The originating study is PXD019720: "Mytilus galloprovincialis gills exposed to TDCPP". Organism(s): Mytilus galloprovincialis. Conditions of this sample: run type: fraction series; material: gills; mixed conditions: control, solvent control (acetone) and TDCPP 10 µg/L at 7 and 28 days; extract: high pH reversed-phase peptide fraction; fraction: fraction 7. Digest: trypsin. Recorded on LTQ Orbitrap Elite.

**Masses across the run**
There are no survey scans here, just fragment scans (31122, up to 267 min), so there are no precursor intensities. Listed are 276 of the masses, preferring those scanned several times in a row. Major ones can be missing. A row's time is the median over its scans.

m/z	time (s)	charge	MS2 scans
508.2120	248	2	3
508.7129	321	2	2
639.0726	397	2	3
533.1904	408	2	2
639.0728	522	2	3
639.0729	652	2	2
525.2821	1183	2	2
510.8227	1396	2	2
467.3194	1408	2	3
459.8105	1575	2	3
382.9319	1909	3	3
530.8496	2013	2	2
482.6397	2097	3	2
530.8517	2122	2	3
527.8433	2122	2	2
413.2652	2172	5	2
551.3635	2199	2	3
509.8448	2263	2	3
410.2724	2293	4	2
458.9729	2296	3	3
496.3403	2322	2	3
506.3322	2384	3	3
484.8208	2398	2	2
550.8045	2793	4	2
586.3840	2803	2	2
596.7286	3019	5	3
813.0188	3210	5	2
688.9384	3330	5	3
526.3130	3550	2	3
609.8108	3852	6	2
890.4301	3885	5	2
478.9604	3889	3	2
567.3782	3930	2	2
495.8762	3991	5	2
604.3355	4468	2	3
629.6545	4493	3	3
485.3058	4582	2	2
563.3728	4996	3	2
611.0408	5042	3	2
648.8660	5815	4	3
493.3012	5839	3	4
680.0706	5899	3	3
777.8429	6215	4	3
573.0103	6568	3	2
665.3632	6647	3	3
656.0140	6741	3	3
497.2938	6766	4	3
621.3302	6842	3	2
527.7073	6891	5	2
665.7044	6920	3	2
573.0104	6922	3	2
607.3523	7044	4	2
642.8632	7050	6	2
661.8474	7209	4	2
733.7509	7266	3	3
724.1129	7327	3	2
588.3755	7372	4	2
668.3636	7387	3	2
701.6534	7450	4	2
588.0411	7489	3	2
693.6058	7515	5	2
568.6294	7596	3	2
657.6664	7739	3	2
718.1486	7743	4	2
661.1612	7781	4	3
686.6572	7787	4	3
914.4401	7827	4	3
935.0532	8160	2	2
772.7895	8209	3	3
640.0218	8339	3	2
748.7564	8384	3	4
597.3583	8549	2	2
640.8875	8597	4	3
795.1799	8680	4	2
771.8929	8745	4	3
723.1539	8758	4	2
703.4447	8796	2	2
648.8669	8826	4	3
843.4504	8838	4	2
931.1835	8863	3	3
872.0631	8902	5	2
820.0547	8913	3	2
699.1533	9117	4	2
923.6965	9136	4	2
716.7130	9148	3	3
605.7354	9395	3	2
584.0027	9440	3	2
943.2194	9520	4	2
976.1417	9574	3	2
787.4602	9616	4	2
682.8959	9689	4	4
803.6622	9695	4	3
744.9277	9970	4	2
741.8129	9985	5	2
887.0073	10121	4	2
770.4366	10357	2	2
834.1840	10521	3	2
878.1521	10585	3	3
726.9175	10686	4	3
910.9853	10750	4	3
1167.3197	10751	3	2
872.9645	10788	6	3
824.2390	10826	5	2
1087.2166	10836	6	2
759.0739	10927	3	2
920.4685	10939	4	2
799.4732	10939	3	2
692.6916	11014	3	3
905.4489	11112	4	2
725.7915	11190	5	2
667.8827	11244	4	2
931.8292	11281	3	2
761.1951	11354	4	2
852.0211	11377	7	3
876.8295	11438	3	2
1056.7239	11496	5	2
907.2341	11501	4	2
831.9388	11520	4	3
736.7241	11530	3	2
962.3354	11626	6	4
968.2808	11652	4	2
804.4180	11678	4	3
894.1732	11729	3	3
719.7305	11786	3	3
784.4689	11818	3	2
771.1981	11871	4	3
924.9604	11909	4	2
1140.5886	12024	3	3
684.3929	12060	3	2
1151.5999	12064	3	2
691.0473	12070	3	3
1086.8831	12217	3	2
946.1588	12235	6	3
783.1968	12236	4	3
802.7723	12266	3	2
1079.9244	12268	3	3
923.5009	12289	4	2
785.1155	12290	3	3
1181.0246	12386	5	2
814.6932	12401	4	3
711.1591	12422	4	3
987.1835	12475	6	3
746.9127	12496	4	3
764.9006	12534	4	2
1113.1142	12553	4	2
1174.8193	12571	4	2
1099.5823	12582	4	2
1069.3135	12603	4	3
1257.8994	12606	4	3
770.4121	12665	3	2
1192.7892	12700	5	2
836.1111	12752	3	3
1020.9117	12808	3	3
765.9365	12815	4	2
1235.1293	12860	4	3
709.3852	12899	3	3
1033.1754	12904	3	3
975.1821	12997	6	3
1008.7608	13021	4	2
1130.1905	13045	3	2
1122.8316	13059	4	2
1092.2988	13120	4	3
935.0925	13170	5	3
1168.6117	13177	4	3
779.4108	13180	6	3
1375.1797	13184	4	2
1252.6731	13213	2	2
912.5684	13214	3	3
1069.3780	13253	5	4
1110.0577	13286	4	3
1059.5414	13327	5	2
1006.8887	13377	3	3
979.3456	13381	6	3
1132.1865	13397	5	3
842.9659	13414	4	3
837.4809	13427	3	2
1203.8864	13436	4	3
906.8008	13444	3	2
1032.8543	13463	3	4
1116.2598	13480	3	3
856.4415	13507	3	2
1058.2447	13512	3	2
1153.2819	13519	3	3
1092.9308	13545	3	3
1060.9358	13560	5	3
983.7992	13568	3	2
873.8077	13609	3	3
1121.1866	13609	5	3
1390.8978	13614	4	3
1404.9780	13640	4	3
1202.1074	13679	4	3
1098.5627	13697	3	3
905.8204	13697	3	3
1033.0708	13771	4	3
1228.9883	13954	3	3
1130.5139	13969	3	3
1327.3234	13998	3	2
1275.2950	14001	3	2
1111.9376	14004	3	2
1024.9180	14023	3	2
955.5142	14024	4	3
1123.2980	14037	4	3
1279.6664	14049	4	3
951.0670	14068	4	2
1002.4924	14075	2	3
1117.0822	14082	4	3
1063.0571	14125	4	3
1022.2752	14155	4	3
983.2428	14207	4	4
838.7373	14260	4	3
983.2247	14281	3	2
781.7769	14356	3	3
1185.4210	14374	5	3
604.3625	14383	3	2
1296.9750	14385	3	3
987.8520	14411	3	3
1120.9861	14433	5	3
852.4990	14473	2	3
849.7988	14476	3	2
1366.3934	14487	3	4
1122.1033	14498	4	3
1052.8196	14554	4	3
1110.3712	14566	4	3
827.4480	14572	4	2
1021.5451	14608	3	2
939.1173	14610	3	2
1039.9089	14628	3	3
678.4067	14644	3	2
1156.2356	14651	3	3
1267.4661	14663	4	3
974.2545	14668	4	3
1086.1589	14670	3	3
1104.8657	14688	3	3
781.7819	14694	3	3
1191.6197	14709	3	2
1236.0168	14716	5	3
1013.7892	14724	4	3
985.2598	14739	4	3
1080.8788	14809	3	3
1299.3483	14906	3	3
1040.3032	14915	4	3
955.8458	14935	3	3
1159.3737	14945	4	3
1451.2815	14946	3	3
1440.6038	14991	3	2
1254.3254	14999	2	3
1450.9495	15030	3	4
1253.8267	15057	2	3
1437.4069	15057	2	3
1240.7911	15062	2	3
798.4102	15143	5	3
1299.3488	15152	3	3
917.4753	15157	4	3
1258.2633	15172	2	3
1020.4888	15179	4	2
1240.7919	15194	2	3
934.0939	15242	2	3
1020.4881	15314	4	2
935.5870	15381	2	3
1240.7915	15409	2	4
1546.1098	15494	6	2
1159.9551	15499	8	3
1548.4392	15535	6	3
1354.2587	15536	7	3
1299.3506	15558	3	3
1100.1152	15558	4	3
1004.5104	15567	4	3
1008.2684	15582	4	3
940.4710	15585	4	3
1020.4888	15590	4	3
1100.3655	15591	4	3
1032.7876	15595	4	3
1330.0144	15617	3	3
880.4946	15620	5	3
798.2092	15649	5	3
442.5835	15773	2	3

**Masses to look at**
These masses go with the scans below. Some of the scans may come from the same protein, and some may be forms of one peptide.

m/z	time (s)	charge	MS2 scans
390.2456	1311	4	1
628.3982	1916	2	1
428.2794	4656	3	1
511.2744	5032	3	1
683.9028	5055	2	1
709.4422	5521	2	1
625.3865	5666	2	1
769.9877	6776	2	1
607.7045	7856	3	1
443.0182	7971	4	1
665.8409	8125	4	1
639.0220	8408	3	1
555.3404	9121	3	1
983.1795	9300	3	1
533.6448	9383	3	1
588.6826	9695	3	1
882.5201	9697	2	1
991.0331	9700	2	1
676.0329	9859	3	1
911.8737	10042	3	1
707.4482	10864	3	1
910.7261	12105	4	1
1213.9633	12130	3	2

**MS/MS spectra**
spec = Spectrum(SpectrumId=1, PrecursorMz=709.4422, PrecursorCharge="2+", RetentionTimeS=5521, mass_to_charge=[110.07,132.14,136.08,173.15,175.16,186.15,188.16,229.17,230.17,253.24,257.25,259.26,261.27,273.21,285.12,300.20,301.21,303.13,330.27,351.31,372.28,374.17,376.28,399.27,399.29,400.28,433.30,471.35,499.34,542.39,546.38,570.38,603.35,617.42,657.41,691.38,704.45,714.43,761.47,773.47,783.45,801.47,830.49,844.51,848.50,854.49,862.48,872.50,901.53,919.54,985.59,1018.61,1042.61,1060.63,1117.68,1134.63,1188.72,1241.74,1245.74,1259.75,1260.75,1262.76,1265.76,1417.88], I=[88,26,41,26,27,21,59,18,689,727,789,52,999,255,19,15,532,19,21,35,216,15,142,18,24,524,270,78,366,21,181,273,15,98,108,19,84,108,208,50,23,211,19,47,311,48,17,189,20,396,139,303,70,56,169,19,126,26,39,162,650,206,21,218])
Sequence: (tmt)-AVVASGSALGK(tmt)
Reliability: 0.99
Ions assigned: [(230.17, "intact tag"), (273.21, "a1"), (301.21, "b1"), (303.13, "int. ASGS"), (372.28, "a2"), (376.28, "y1"), (400.28, "b2"), (433.30, "y2"), (471.35, "a3"), (499.34, "b3"), (542.39, "a4"), (546.38, "y3"), (570.38, "b4"), (617.42, "y4"), (657.41, "b5"), (704.45, "y5"), (714.43, "b6"), (761.47, "y6"), (773.47, "a7"), (783.45, "b7-H2O"), (801.47, "b7"), (830.49, "y7-H2O"), (844.51, "a8"), (848.50, "y7"), (854.49, "b8-H2O"), (872.50, "b8"), (901.53, "y8-H2O"), (919.54, "y8"), (985.59, "b9"), (1018.61, "y9"), (1042.61, "b10"), (1117.68, "y10"), (1417.88, "precursor")]

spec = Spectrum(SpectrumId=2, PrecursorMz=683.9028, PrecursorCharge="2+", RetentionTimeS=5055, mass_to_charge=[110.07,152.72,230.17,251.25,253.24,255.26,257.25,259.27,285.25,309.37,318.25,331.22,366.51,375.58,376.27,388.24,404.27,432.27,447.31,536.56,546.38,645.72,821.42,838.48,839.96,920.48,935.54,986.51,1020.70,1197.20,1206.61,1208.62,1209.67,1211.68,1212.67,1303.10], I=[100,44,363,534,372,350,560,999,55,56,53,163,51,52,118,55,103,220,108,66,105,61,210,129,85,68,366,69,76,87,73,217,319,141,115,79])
Sequence: (tmt)-TTPYEVAK(tmt)
Reliability: 0.99
Ions assigned: [(230.17, "intact tag"), (331.22, "b1"), (376.27, "y1"), (404.27, "a2"), (432.27, "b2"), (447.31, "y2"), (546.38, "y3"), (821.42, "b5"), (838.48, "y5"), (920.48, "b6"), (935.54, "y6")]

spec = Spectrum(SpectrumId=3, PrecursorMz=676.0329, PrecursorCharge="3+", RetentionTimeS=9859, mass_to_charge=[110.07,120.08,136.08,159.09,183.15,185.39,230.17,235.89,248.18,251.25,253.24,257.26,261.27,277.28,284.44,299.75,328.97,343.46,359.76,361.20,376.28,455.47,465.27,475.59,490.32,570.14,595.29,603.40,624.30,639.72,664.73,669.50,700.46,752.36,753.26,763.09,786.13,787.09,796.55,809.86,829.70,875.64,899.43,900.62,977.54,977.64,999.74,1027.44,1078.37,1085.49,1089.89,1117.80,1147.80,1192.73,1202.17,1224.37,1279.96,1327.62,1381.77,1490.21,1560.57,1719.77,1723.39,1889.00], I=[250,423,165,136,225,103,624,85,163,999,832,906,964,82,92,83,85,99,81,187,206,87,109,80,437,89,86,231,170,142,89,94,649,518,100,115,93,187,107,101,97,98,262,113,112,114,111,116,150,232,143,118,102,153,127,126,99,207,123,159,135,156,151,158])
Sequence: (tmt)-SFC(cam)QFADQLPIGGK(tmt)
Reliability: 0.99
Ions assigned: [(120.08, "F immonium"), (230.17, "intact tag"), (376.28, "y1"), (490.32, "y3"), (603.40, "y4"), (624.30, "b3"), (700.46, "y5"), (752.36, "b4"), (899.43, "b5"), (1085.49, "b7")]

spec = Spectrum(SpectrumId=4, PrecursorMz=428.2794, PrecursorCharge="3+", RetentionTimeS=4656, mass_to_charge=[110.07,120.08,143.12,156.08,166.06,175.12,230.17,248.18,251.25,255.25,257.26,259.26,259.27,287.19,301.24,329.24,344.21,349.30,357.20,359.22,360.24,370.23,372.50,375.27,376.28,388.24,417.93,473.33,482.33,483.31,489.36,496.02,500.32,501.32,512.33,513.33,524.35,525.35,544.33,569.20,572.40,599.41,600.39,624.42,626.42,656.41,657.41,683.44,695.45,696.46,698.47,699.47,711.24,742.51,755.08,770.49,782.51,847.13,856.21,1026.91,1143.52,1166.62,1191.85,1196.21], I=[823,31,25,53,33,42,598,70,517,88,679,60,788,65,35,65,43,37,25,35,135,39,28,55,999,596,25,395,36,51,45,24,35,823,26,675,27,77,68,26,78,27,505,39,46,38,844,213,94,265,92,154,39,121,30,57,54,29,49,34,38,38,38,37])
Sequence: (tmt)-GTIVGIHK(tmt)
Reliability: 0.99
Ions assigned: [(110.07, "H immonium"), (230.17, "intact tag"), (287.19, "b1"), (360.24, "a2"), (370.23, "b2-H2O"), (376.28, "y1"), (388.24, "b2"), (473.33, "a3"), (483.31, "b3-H2O"), (501.32, "b3"), (513.33, "y2"), (572.40, "a4"), (600.39, "b4"), (626.42, "y3"), (657.41, "b5"), (683.44, "y4"), (742.51, "a6"), (770.49, "b6"), (782.51, "y5")]

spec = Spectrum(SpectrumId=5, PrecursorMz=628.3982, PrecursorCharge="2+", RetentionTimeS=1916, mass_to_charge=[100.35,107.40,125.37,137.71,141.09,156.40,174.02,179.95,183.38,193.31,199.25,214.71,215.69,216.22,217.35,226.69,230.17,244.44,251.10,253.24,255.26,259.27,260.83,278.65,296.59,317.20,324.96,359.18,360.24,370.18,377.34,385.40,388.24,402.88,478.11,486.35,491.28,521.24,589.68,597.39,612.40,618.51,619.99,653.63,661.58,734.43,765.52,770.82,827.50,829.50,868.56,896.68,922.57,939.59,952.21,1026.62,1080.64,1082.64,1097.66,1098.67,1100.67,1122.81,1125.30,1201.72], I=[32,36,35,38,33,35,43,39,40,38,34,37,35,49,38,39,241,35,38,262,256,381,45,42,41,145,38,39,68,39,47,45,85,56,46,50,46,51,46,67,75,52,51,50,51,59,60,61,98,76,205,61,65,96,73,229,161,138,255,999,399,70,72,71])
Sequence: (tmt)-SAPAAK(tmt)PR
Reliability: 0.80
Lower-ranked matches: other (0.20)
Ions assigned: [(230.17, "intact tag"), (317.20, "b1"), (360.24, "a2"), (388.24, "b2"), (612.40, "y3-NH3"), (868.56, "y6"), (922.57, "y7-NH3"), (939.59, "y7")]

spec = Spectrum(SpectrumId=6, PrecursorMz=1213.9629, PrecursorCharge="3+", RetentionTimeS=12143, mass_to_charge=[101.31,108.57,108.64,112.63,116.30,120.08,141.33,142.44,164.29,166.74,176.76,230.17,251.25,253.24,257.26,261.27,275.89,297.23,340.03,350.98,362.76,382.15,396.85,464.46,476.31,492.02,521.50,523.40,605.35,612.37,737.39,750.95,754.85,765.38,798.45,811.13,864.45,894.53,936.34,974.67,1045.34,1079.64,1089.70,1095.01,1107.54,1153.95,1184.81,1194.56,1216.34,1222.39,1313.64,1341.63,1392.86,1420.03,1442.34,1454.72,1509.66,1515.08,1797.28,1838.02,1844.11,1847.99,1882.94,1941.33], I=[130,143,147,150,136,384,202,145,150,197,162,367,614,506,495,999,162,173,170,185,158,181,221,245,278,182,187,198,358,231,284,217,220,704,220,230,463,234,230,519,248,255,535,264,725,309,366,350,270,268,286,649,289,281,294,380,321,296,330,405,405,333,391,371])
Sequence: (tmt)-FVEC(cam)VQDSFIFSNPSTC(cam)GFVDQLK(tmt)K(tmt)
Reliability: 0.99
Ions assigned: [(120.08, "F immonium"), (230.17, "intact tag"), (476.31, "b2"), (605.35, "b3"), (737.39, "a4"), (765.38, "b4"), (864.45, "b5"), (974.67, "y4"), (1089.70, "y5"), (1107.54, "b7"), (1194.56, "b8"), (1313.64, "a9"), (1341.63, "b9"), (1392.86, "y8"), (1454.72, "b10"), (1838.02, "y12")]

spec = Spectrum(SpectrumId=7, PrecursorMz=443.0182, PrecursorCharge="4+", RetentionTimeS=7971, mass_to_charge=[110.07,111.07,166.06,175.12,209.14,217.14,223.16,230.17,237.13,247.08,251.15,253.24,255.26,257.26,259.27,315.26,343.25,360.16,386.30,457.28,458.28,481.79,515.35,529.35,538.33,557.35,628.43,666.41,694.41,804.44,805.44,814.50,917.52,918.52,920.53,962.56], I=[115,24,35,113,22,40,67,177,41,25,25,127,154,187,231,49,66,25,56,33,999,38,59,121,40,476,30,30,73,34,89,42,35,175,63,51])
Sequence: (tmt)-IDVHIMDALK(tmt)R
Reliability: 0.99
Ions assigned: [(175.12, "y1"), (209.14, "int. VH-CO"), (223.16, "int. HI-CO"), (230.17, "intact tag"), (237.13, "int. VH"), (247.08, "int. MD"), (251.15, "int. HI"), (315.26, "a1"), (343.25, "b1"), (360.16, "int. IMD"), (458.28, "b2"), (481.79, "y6++"), (515.35, "y2-NH3"), (529.35, "a3"), (538.33, "y7++"), (557.35, "b3"), (628.43, "y3-NH3"), (666.41, "a4"), (694.41, "b4"), (814.50, "y5-NH3"), (962.56, "y6")]

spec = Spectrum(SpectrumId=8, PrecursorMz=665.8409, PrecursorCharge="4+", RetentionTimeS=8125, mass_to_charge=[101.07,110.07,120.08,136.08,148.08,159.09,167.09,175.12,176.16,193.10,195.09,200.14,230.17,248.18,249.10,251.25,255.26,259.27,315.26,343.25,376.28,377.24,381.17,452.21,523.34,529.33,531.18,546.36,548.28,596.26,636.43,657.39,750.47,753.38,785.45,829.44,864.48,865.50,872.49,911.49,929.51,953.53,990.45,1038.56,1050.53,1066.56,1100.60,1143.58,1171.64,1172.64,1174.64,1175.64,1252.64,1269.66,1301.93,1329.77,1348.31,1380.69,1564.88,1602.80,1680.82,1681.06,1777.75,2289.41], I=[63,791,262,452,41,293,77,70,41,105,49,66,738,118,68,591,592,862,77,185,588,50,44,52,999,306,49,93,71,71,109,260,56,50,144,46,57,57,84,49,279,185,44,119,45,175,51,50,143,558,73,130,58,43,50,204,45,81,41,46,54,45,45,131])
Sequence: (tmt)-LWQQSGHWQHYDDNIFK(tmt)
Reliability: 0.99
Ions assigned: [(101.07, "Q immonium"), (110.07, "H immonium"), (120.08, "F immonium"), (136.08, "Y immonium"), (159.09, "W immonium"), (167.09, "int. GH-CO"), (195.09, "int. GH"), (230.17, "intact tag"), (315.26, "a1"), (343.25, "b1"), (376.28, "y1"), (381.17, "int. GHW"), (452.21, "int. HWQ"), (523.34, "y2"), (529.33, "b2"), (531.18, "int. HYDD"), (636.43, "y3"), (657.39, "b3"), (750.47, "y4"), (785.45, "b4"), (865.50, "y5"), (872.49, "b5"), (911.49, "b6-H2O"), (929.51, "b6"), (1038.56, "a7"), (1066.56, "b7"), (1143.58, "y7"), (1252.64, "b8"), (1680.82, "b11")]

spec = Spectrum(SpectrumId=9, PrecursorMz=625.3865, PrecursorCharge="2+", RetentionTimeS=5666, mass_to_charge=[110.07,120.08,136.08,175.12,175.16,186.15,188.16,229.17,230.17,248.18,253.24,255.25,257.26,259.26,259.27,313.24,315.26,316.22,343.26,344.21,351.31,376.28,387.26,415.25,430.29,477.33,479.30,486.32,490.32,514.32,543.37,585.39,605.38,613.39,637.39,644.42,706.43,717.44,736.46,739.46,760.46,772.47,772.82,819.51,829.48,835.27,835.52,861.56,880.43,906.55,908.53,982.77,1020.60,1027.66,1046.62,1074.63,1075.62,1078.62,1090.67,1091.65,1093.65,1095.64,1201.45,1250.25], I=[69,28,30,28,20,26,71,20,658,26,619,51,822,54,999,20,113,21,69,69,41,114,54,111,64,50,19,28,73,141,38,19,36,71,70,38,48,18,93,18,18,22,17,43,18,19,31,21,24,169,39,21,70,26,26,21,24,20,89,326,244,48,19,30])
Sequence: (tmt)-NAVVFNK(tmt)
Reliability: 0.99
Ions assigned: [(120.08, "F immonium"), (230.17, "intact tag"), (316.22, "a1"), (344.21, "b1"), (376.28, "y1"), (387.26, "a2"), (415.25, "b2"), (486.32, "a3"), (490.32, "y2"), (514.32, "b3"), (585.39, "a4"), (613.39, "b4"), (637.39, "y3"), (736.46, "y4"), (760.46, "b5"), (835.52, "y5")]

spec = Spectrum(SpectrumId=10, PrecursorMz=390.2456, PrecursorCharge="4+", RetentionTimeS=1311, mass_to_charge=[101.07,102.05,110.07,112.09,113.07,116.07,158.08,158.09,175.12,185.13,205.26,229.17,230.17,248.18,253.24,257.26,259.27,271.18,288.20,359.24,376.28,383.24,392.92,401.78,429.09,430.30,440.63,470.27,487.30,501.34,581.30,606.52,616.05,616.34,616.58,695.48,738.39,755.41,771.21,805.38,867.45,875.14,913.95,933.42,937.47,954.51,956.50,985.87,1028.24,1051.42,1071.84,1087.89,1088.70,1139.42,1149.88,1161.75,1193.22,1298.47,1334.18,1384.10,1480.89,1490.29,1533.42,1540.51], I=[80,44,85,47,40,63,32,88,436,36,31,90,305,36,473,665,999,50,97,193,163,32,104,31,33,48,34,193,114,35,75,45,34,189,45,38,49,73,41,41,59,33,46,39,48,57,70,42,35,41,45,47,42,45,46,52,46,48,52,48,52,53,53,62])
Sequence: (tmt)-K(tmt)AQREQAIR
Reliability: 0.99
Ions assigned: [(101.07, "Q immonium"), (102.05, "E immonium"), (112.09, "R-NH3 immonium"), (158.09, "y1-NH3"), (175.12, "y1"), (230.17, "intact tag"), (271.18, "y2-NH3"), (288.20, "y2"), (359.24, "y3"), (470.27, "y4-NH3"), (487.30, "y4"), (616.34, "y5"), (755.41, "y6-NH3"), (954.51, "y8-NH3")]

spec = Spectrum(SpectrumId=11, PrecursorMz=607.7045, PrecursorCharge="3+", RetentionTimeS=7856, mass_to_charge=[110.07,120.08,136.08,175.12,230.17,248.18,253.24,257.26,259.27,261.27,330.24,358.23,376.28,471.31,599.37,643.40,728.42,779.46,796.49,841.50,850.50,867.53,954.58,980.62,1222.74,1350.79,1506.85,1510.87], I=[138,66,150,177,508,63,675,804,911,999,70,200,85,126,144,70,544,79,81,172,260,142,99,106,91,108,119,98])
Sequence: (tmt)-QIQEIIATYK(tmt)R
Reliability: 0.99
Ions assigned: [(136.08, "Y immonium"), (175.12, "y1"), (230.17, "intact tag"), (330.24, "a1"), (358.23, "b1"), (471.31, "b2"), (599.37, "b3"), (728.42, "b4"), (779.46, "y4-NH3"), (796.49, "y4"), (841.50, "b5"), (850.50, "y5-NH3"), (867.53, "y5"), (954.58, "b6"), (980.62, "y6"), (1222.74, "y8"), (1350.79, "y9")]

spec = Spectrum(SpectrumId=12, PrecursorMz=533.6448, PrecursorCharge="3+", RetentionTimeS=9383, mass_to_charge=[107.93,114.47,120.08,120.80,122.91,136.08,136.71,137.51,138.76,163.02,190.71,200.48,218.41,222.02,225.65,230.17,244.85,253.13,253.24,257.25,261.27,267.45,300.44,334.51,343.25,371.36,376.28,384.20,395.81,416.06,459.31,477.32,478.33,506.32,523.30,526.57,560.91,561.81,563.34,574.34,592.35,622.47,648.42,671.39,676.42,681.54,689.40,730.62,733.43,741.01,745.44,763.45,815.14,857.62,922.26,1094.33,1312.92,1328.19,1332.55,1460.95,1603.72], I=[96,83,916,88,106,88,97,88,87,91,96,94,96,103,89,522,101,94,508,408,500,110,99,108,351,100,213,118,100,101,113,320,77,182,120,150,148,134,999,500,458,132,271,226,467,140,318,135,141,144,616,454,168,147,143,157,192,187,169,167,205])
Sequence: (tmt)-IYGISFPDTK(tmt)
Reliability: 0.99
Ions assigned: [(120.08, "F immonium"), (136.08, "Y immonium"), (230.17, "intact tag"), (343.25, "b1"), (376.28, "y1"), (459.31, "y2-H2O"), (477.32, "y2"), (506.32, "b2"), (563.34, "b3"), (574.34, "y3-H2O"), (592.35, "y3"), (648.42, "a4"), (671.39, "y4-H2O"), (676.42, "b4"), (689.40, "y4"), (745.44, "b5-H2O"), (763.45, "b5")]

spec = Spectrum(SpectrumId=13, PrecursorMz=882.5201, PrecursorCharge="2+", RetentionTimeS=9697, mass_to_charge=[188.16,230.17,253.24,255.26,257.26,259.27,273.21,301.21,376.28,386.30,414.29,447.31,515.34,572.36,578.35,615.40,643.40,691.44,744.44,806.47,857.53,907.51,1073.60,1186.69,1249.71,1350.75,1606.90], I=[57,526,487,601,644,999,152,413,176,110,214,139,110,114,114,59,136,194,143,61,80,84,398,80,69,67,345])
Sequence: (tmt)-AITGATLTDIMAK(tmt)
Reliability: 0.99
Ions assigned: [(230.17, "intact tag"), (273.21, "a1"), (301.21, "b1"), (376.28, "y1"), (386.30, "a2"), (414.29, "b2"), (447.31, "y2"), (515.34, "b3"), (572.36, "b4"), (578.35, "y3"), (615.40, "a5"), (643.40, "b5"), (691.44, "y4"), (744.44, "b6"), (806.47, "y5"), (857.53, "b7"), (907.51, "y6"), (1073.60, "b9"), (1186.69, "b10"), (1249.71, "y10"), (1350.75, "y11")]

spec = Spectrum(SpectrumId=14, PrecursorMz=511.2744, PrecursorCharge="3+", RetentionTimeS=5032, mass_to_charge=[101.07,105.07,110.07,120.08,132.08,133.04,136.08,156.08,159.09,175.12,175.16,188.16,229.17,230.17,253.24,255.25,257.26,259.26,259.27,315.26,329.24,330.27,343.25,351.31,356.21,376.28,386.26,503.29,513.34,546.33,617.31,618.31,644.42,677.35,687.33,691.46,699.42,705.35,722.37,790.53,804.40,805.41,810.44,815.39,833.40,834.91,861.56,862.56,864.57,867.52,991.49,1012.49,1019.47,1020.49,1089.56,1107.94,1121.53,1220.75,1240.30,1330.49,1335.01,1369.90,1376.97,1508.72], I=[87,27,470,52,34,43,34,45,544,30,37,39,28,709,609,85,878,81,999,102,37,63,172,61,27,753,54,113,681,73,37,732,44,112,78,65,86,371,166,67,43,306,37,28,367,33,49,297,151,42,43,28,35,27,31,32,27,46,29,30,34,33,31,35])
Sequence: (tmt)-LC(cam)DSQWHK(tmt)
Reliability: 0.99
Ions assigned: [(101.07, "Q immonium"), (110.07, "H immonium"), (133.04, "C(cam) immonium"), (159.09, "W immonium"), (230.17, "intact tag"), (315.26, "a1"), (343.25, "b1"), (376.28, "y1"), (503.29, "b2"), (513.34, "y2"), (618.31, "b3"), (677.35, "a4"), (687.33, "b4-H2O"), (699.42, "y3"), (705.35, "b4"), (805.41, "a5"), (810.44, "y4-NH3"), (815.39, "b5-H2O"), (833.40, "b5")]

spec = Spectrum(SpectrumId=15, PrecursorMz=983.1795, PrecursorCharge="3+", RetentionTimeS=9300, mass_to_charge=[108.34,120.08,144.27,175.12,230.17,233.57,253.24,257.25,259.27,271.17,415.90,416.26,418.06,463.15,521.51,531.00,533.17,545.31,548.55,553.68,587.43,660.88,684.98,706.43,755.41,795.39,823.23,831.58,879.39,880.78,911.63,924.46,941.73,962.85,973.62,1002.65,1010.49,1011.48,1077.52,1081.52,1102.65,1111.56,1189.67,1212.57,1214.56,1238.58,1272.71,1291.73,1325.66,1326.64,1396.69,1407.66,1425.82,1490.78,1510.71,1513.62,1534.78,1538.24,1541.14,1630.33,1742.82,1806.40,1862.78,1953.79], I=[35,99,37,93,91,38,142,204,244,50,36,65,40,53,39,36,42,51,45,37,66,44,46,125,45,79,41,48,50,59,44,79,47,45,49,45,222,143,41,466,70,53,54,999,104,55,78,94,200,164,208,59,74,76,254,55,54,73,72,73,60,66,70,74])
Sequence: (tmt)-K(tmt)LGTDESTFNAIMASQSYEQLR
Reliability: 0.99
Ions assigned: [(120.08, "F immonium"), (175.12, "y1"), (230.17, "intact tag"), (271.17, "y2-NH3"), (416.26, "y3"), (545.31, "y4"), (587.43, "b1"), (795.39, "y6"), (973.62, "b5"), (1010.49, "y8"), (1081.52, "y9"), (1102.65, "b6"), (1189.67, "b7"), (1212.57, "y10"), (1272.71, "b8-H2O"), (1325.66, "y11"), (1396.69, "y12"), (1510.71, "y13")]

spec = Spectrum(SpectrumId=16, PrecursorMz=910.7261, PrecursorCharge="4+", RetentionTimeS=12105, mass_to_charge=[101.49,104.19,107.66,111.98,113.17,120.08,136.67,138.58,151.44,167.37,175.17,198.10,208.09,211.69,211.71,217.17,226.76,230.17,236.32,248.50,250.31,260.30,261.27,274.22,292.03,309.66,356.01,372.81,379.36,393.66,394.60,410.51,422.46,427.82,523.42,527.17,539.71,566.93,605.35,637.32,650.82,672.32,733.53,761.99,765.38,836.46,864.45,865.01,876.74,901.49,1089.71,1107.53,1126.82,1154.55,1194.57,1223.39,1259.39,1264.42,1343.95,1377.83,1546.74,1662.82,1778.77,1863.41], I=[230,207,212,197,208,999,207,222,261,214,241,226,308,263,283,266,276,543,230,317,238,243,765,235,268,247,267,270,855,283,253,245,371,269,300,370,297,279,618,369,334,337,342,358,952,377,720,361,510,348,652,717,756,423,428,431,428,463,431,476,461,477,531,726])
Same neutral mass as scan 6, in a different charge state. The peaks in common include scan 6's b3, b4, b5, b7, b8 and y5.
Sequence: (tmt)-FVEC(cam)VQDSFIFSNPSTC(cam)GFVDQLK(tmt)K(tmt)
Reliability: 0.90
Ions assigned: [(120.08, "F immonium"), (230.17, "intact tag"), (605.35, "b3"), (733.53, "y2"), (765.38, "b4"), (836.46, "a5"), (864.45, "b5"), (1089.71, "y5"), (1107.53, "b7"), (1194.57, "b8")]

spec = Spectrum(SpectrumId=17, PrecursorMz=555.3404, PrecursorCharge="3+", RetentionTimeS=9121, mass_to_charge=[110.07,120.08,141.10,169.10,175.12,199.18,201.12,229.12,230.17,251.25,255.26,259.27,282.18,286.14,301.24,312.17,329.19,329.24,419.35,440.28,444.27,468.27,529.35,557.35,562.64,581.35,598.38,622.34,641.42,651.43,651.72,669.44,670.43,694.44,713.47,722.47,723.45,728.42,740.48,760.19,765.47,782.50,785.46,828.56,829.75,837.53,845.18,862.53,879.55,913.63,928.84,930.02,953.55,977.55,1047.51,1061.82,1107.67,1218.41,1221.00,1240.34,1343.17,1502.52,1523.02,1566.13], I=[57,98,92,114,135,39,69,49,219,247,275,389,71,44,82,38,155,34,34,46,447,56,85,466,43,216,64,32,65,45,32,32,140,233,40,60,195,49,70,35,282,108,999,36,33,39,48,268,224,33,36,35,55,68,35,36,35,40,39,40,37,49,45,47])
Sequence: (tmt)-VDILDPALLRPGR
Reliability: 0.99
Ions assigned: [(141.10, "int. PA-CO"), (169.10, "int. PA"), (175.12, "y1"), (201.12, "int. DI-CO"), (229.12, "int. DI"), (230.17, "intact tag"), (282.18, "int. PAL"), (301.24, "a1"), (312.17, "y3-NH3"), (329.19, "y3"), (329.24, "b1"), (440.28, "y8++"), (444.27, "b2"), (468.27, "y4-NH3"), (529.35, "a3"), (557.35, "b3"), (581.35, "y5-NH3"), (598.38, "y5"), (670.43, "b4"), (694.44, "y6-NH3"), (765.47, "y7-NH3"), (782.50, "y7"), (785.46, "b5"), (862.53, "y8-NH3"), (879.55, "y8"), (953.55, "b7"), (977.55, "y9-NH3"), (1107.67, "y10")]

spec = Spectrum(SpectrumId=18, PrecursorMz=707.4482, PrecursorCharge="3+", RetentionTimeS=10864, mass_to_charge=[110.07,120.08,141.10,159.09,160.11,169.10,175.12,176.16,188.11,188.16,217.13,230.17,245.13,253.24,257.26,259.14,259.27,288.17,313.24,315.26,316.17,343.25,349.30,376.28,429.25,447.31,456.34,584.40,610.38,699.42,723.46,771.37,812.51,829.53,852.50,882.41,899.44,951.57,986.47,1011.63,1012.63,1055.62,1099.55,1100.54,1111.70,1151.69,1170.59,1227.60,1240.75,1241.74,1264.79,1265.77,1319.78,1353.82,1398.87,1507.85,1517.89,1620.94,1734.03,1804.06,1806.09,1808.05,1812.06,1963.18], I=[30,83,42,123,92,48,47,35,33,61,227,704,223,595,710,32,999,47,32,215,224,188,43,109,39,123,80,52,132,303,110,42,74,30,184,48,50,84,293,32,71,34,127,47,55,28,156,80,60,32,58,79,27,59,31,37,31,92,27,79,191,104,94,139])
Sequence: (tmt)-ILQDLK(tmt)VELYAK(tmt)
Reliability: 0.99
Ions assigned: [(230.17, "intact tag"), (315.26, "a1"), (343.25, "b1"), (376.28, "y1"), (447.31, "y2"), (456.34, "b2"), (584.40, "b3"), (610.38, "y3"), (699.42, "b4"), (723.46, "y4"), (812.51, "b5"), (852.50, "y5"), (951.57, "y6")]

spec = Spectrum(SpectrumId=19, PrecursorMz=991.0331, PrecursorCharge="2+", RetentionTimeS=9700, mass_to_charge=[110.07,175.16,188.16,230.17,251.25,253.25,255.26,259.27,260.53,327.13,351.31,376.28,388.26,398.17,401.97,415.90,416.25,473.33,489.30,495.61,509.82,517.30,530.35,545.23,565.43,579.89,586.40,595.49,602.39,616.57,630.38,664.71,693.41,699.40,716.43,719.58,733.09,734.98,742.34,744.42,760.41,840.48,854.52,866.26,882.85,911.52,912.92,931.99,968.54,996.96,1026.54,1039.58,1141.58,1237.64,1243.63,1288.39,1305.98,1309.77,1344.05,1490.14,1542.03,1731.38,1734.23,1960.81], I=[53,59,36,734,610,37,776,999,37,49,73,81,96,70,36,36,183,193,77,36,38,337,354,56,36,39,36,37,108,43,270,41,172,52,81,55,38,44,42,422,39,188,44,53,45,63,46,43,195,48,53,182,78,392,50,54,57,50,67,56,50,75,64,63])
Sequence: (tmt)-WTLNPGDGAFYGPK(tmt)
Reliability: 0.99
Ions assigned: [(230.17, "intact tag"), (327.13, "int. PGDG"), (376.28, "y1"), (388.26, "a1"), (398.17, "int. PGDGA"), (416.25, "b1"), (473.33, "y2"), (489.30, "a2"), (517.30, "b2"), (530.35, "y3"), (545.23, "int. PGDGAF"), (602.39, "a3"), (630.38, "b3"), (693.41, "y4"), (716.43, "a4"), (744.42, "b4"), (840.48, "y5"), (911.52, "y6"), (968.54, "y7"), (1141.58, "b9"), (1237.64, "y10")]

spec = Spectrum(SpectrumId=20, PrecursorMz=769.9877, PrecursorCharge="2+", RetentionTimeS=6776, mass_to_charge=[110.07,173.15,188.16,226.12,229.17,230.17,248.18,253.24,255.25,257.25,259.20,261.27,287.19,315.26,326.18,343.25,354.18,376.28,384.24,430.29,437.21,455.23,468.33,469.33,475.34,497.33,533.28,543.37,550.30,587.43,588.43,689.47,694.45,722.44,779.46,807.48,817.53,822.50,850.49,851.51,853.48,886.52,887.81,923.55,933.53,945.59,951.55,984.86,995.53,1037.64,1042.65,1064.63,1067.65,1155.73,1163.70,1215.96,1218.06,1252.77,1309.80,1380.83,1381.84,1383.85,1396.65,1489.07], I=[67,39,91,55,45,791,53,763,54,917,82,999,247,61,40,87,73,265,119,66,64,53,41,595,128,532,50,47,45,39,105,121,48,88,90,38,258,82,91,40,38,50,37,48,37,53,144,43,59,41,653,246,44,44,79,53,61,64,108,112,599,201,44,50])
Sequence: (tmt)-GPLPQGATIVK(tmt)
Reliability: 0.99
Ions assigned: [(230.17, "intact tag"), (259.20, "a1"), (287.19, "b1"), (354.18, "int. PQGA"), (376.28, "y1"), (384.24, "b2"), (455.23, "int. PQGAT"), (469.33, "a3"), (475.34, "y2"), (497.33, "b3"), (588.43, "y3"), (689.47, "y4"), (694.45, "a5"), (722.44, "b5"), (779.46, "b6"), (817.53, "y6"), (822.50, "a7"), (850.49, "b7"), (923.55, "a8"), (933.53, "b8-H2O"), (945.59, "y7"), (951.55, "b8"), (1042.65, "y8"), (1064.63, "b9"), (1155.73, "y9"), (1163.70, "b10"), (1252.77, "y10")]

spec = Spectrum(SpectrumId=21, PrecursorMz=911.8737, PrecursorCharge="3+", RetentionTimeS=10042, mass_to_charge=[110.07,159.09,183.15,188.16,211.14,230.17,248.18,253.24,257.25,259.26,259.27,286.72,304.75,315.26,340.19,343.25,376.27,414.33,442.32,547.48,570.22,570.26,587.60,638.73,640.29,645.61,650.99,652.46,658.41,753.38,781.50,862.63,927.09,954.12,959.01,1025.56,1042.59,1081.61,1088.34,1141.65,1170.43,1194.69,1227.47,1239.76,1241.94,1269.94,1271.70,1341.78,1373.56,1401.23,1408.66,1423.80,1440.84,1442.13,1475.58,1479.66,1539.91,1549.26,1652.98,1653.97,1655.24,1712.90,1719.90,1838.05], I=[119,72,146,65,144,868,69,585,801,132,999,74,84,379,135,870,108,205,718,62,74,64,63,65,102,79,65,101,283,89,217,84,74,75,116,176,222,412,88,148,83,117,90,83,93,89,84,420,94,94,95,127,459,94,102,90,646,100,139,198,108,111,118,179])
Sequence: (tmt)-IVPLENGEIVVSLVNNRPNAK(tmt)
Reliability: 0.99
Ions assigned: [(183.15, "int. PL-CO"), (211.14, "int. PL"), (230.17, "intact tag"), (315.26, "a1"), (340.19, "int. PLE"), (343.25, "b1"), (376.27, "y1"), (414.33, "a2"), (442.32, "b2"), (640.29, "int. PLENGE"), (652.46, "b4"), (658.41, "y4"), (781.50, "b5"), (1025.56, "y7-NH3"), (1042.59, "y7"), (1081.61, "b8"), (1141.65, "y8"), (1194.69, "b9"), (1341.78, "y10"), (1440.84, "y11"), (1539.91, "y12")]

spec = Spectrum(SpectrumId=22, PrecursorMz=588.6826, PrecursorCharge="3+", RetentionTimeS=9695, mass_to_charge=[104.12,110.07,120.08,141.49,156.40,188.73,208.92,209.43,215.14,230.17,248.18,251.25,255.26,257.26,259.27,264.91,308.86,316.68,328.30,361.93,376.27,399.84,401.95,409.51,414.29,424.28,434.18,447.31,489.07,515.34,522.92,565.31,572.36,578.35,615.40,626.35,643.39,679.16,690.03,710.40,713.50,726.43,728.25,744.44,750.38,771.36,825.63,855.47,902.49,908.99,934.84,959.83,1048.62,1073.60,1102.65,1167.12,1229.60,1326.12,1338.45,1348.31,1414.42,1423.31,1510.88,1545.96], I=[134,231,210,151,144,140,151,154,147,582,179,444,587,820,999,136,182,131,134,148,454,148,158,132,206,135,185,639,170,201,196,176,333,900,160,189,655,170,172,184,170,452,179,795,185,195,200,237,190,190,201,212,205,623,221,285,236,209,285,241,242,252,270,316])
Same neutral mass as scan 13, in a different charge state and at about the same time. The peaks in common include scan 13's b3, b4, b5, b6, b9, y1, y2 and y3.
Sequence: (tmt)-AITGATLTDIMAK(tmt)
Reliability: 0.99
Ions assigned: [(230.17, "intact tag"), (376.27, "y1"), (414.29, "b2"), (447.31, "y2"), (515.34, "b3"), (572.36, "b4"), (578.35, "y3"), (615.40, "a5"), (643.39, "b5"), (726.43, "b6-H2O"), (744.44, "b6"), (1073.60, "b9")]

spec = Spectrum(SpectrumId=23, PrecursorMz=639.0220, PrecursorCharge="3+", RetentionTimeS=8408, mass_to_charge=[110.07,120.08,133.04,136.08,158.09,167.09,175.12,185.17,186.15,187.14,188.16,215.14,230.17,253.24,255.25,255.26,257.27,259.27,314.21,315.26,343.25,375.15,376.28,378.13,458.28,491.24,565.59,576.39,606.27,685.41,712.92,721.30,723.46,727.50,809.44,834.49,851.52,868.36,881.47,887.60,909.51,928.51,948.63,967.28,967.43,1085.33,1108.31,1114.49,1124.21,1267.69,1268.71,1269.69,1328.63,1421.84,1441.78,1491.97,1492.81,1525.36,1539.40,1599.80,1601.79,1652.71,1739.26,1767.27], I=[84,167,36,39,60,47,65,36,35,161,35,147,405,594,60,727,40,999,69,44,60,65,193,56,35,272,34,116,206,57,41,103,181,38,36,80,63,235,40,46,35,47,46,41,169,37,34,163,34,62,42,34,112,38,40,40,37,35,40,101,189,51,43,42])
Sequence: (tmt)-K(tmt)TLFVFDDVC(cam)GR
Reliability: 0.99
Ions assigned: [(120.08, "F immonium"), (133.04, "C(cam) immonium"), (158.09, "y1-NH3"), (175.12, "y1"), (230.17, "intact tag"), (375.15, "y3-NH3"), (378.13, "int. FDD"), (491.24, "y4"), (606.27, "y5"), (712.92, "b8++"), (721.30, "y6"), (868.36, "y7"), (948.63, "b4"), (967.43, "y8"), (1114.49, "y9"), (1328.63, "y11")]

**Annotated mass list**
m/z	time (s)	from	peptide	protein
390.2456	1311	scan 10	(tmt)-K(tmt)AQREQAIR	Large ribosomal subunit protein eL24 (A0A8B6C757)
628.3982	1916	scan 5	(tmt)-SAPAAK(tmt)PR (uncertain)	Large ribosomal subunit protein eL24 (A0A8B6C757), if the peptide is right
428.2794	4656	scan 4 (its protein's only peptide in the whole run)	(tmt)-GTIVGIHK(tmt)	5'-3' exoribonuclease 1 (A0A8B6FU85) (rests on one peptide)
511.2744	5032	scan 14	(tmt)-LC(cam)DSQWHK(tmt)	Laminin, alpha 3/5 (A0A8B6G9Q8)
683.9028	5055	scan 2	(tmt)-TTPYEVAK(tmt)	threonine--tRNA ligase (A0A8B6C556)
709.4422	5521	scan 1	(tmt)-AVVASGSALGK(tmt)	Adenylate kinase (A0A8B6GKD6)
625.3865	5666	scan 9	(tmt)-NAVVFNK(tmt)	Pre-mRNA-processing factor 19 (A0A8B6DEU6)
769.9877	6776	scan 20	(tmt)-GPLPQGATIVK(tmt)	Host cell factor (A0A8B6BJ44)
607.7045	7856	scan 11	(tmt)-QIQEIIATYK(tmt)R	a variant or close relative of Annexin (A0A8B6CAA6)
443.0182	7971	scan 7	(tmt)-IDVHIMDALK(tmt)R	threonine--tRNA ligase (A0A8B6C556)
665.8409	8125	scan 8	(tmt)-LWQQSGHWQHYDDNIFK(tmt)	threonine--tRNA ligase (A0A8B6C556)
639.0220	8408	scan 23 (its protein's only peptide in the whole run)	(tmt)-K(tmt)TLFVFDDVC(cam)GR	Non-specific serine/threonine protein kinase (A0A8B6H6H1) (rests on one peptide)
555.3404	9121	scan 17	(tmt)-VDILDPALLRPGR	AFG3 family protein (A0A8B6DJM9)
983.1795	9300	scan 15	(tmt)-K(tmt)LGTDESTFNAIMASQSYEQLR	Annexin (A0A8B6CAA6)
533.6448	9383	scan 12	(tmt)-IYGISFPDTK(tmt)	threonine--tRNA ligase (A0A8B6C556)
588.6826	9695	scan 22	(tmt)-AITGATLTDIMAK(tmt)	Large ribosomal subunit protein eL24 (A0A8B6C757)
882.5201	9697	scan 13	(tmt)-AITGATLTDIMAK(tmt)	Large ribosomal subunit protein eL24 (A0A8B6C757)
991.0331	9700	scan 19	(tmt)-WTLNPGDGAFYGPK(tmt)	threonine--tRNA ligase (A0A8B6C556)
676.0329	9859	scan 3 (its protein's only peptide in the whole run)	(tmt)-SFC(cam)QFADQLPIGGK(tmt)	2-oxo-4-hydroxy-4-carboxy-5-ureidoimidazoline decarboxylase (A0A3R5WDW9) (rests on one peptide)
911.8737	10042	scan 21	(tmt)-IVPLENGEIVVSLVNNRPNAK(tmt)	Laminin, alpha 3/5 (A0A8B6G9Q8)
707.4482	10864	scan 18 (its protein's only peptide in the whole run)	(tmt)-ILQDLK(tmt)VELYAK(tmt)	Prefoldin subunit 4 (A0A8B6GKW9) (rests on one peptide)
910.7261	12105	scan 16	(tmt)-FVEC(cam)VQDSFIFSNPSTC(cam)GFVDQLK(tmt)K(tmt)	Uncharacterized protein (A0A8B6FBQ4)
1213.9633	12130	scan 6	(tmt)-FVEC(cam)VQDSFIFSNPSTC(cam)GFVDQLK(tmt)K(tmt)	Uncharacterized protein (A0A8B6FBQ4)

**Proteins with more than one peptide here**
- Scans 2, 7, 8, 12 and 19: 5 peptides of threonine--tRNA ligase (MGAL_10B042601, A0A8B6C556). These scans cover residues 106-113, 303-312, 388-404 and 536-560 of its 728 residues.
- Scans 10, 13 and 22: 2 peptides of Large ribosomal subunit protein eL24 (MGAL_10B009541, A0A8B6C757). These scans cover residues 81-93 and 102-110 of its 154 residues. Scan 5 may belong here too.
- Scans 11 and 15: 2 peptides of Annexin (MGAL_10B077544, A0A8B6CAA6) or of its close relatives.
- Scans 14 and 21: 2 peptides of Laminin, alpha 3/5 (MGAL_10B077704, A0A8B6G9Q8). These scans cover residues 211-231 and 3555-3562 of its 3651 residues.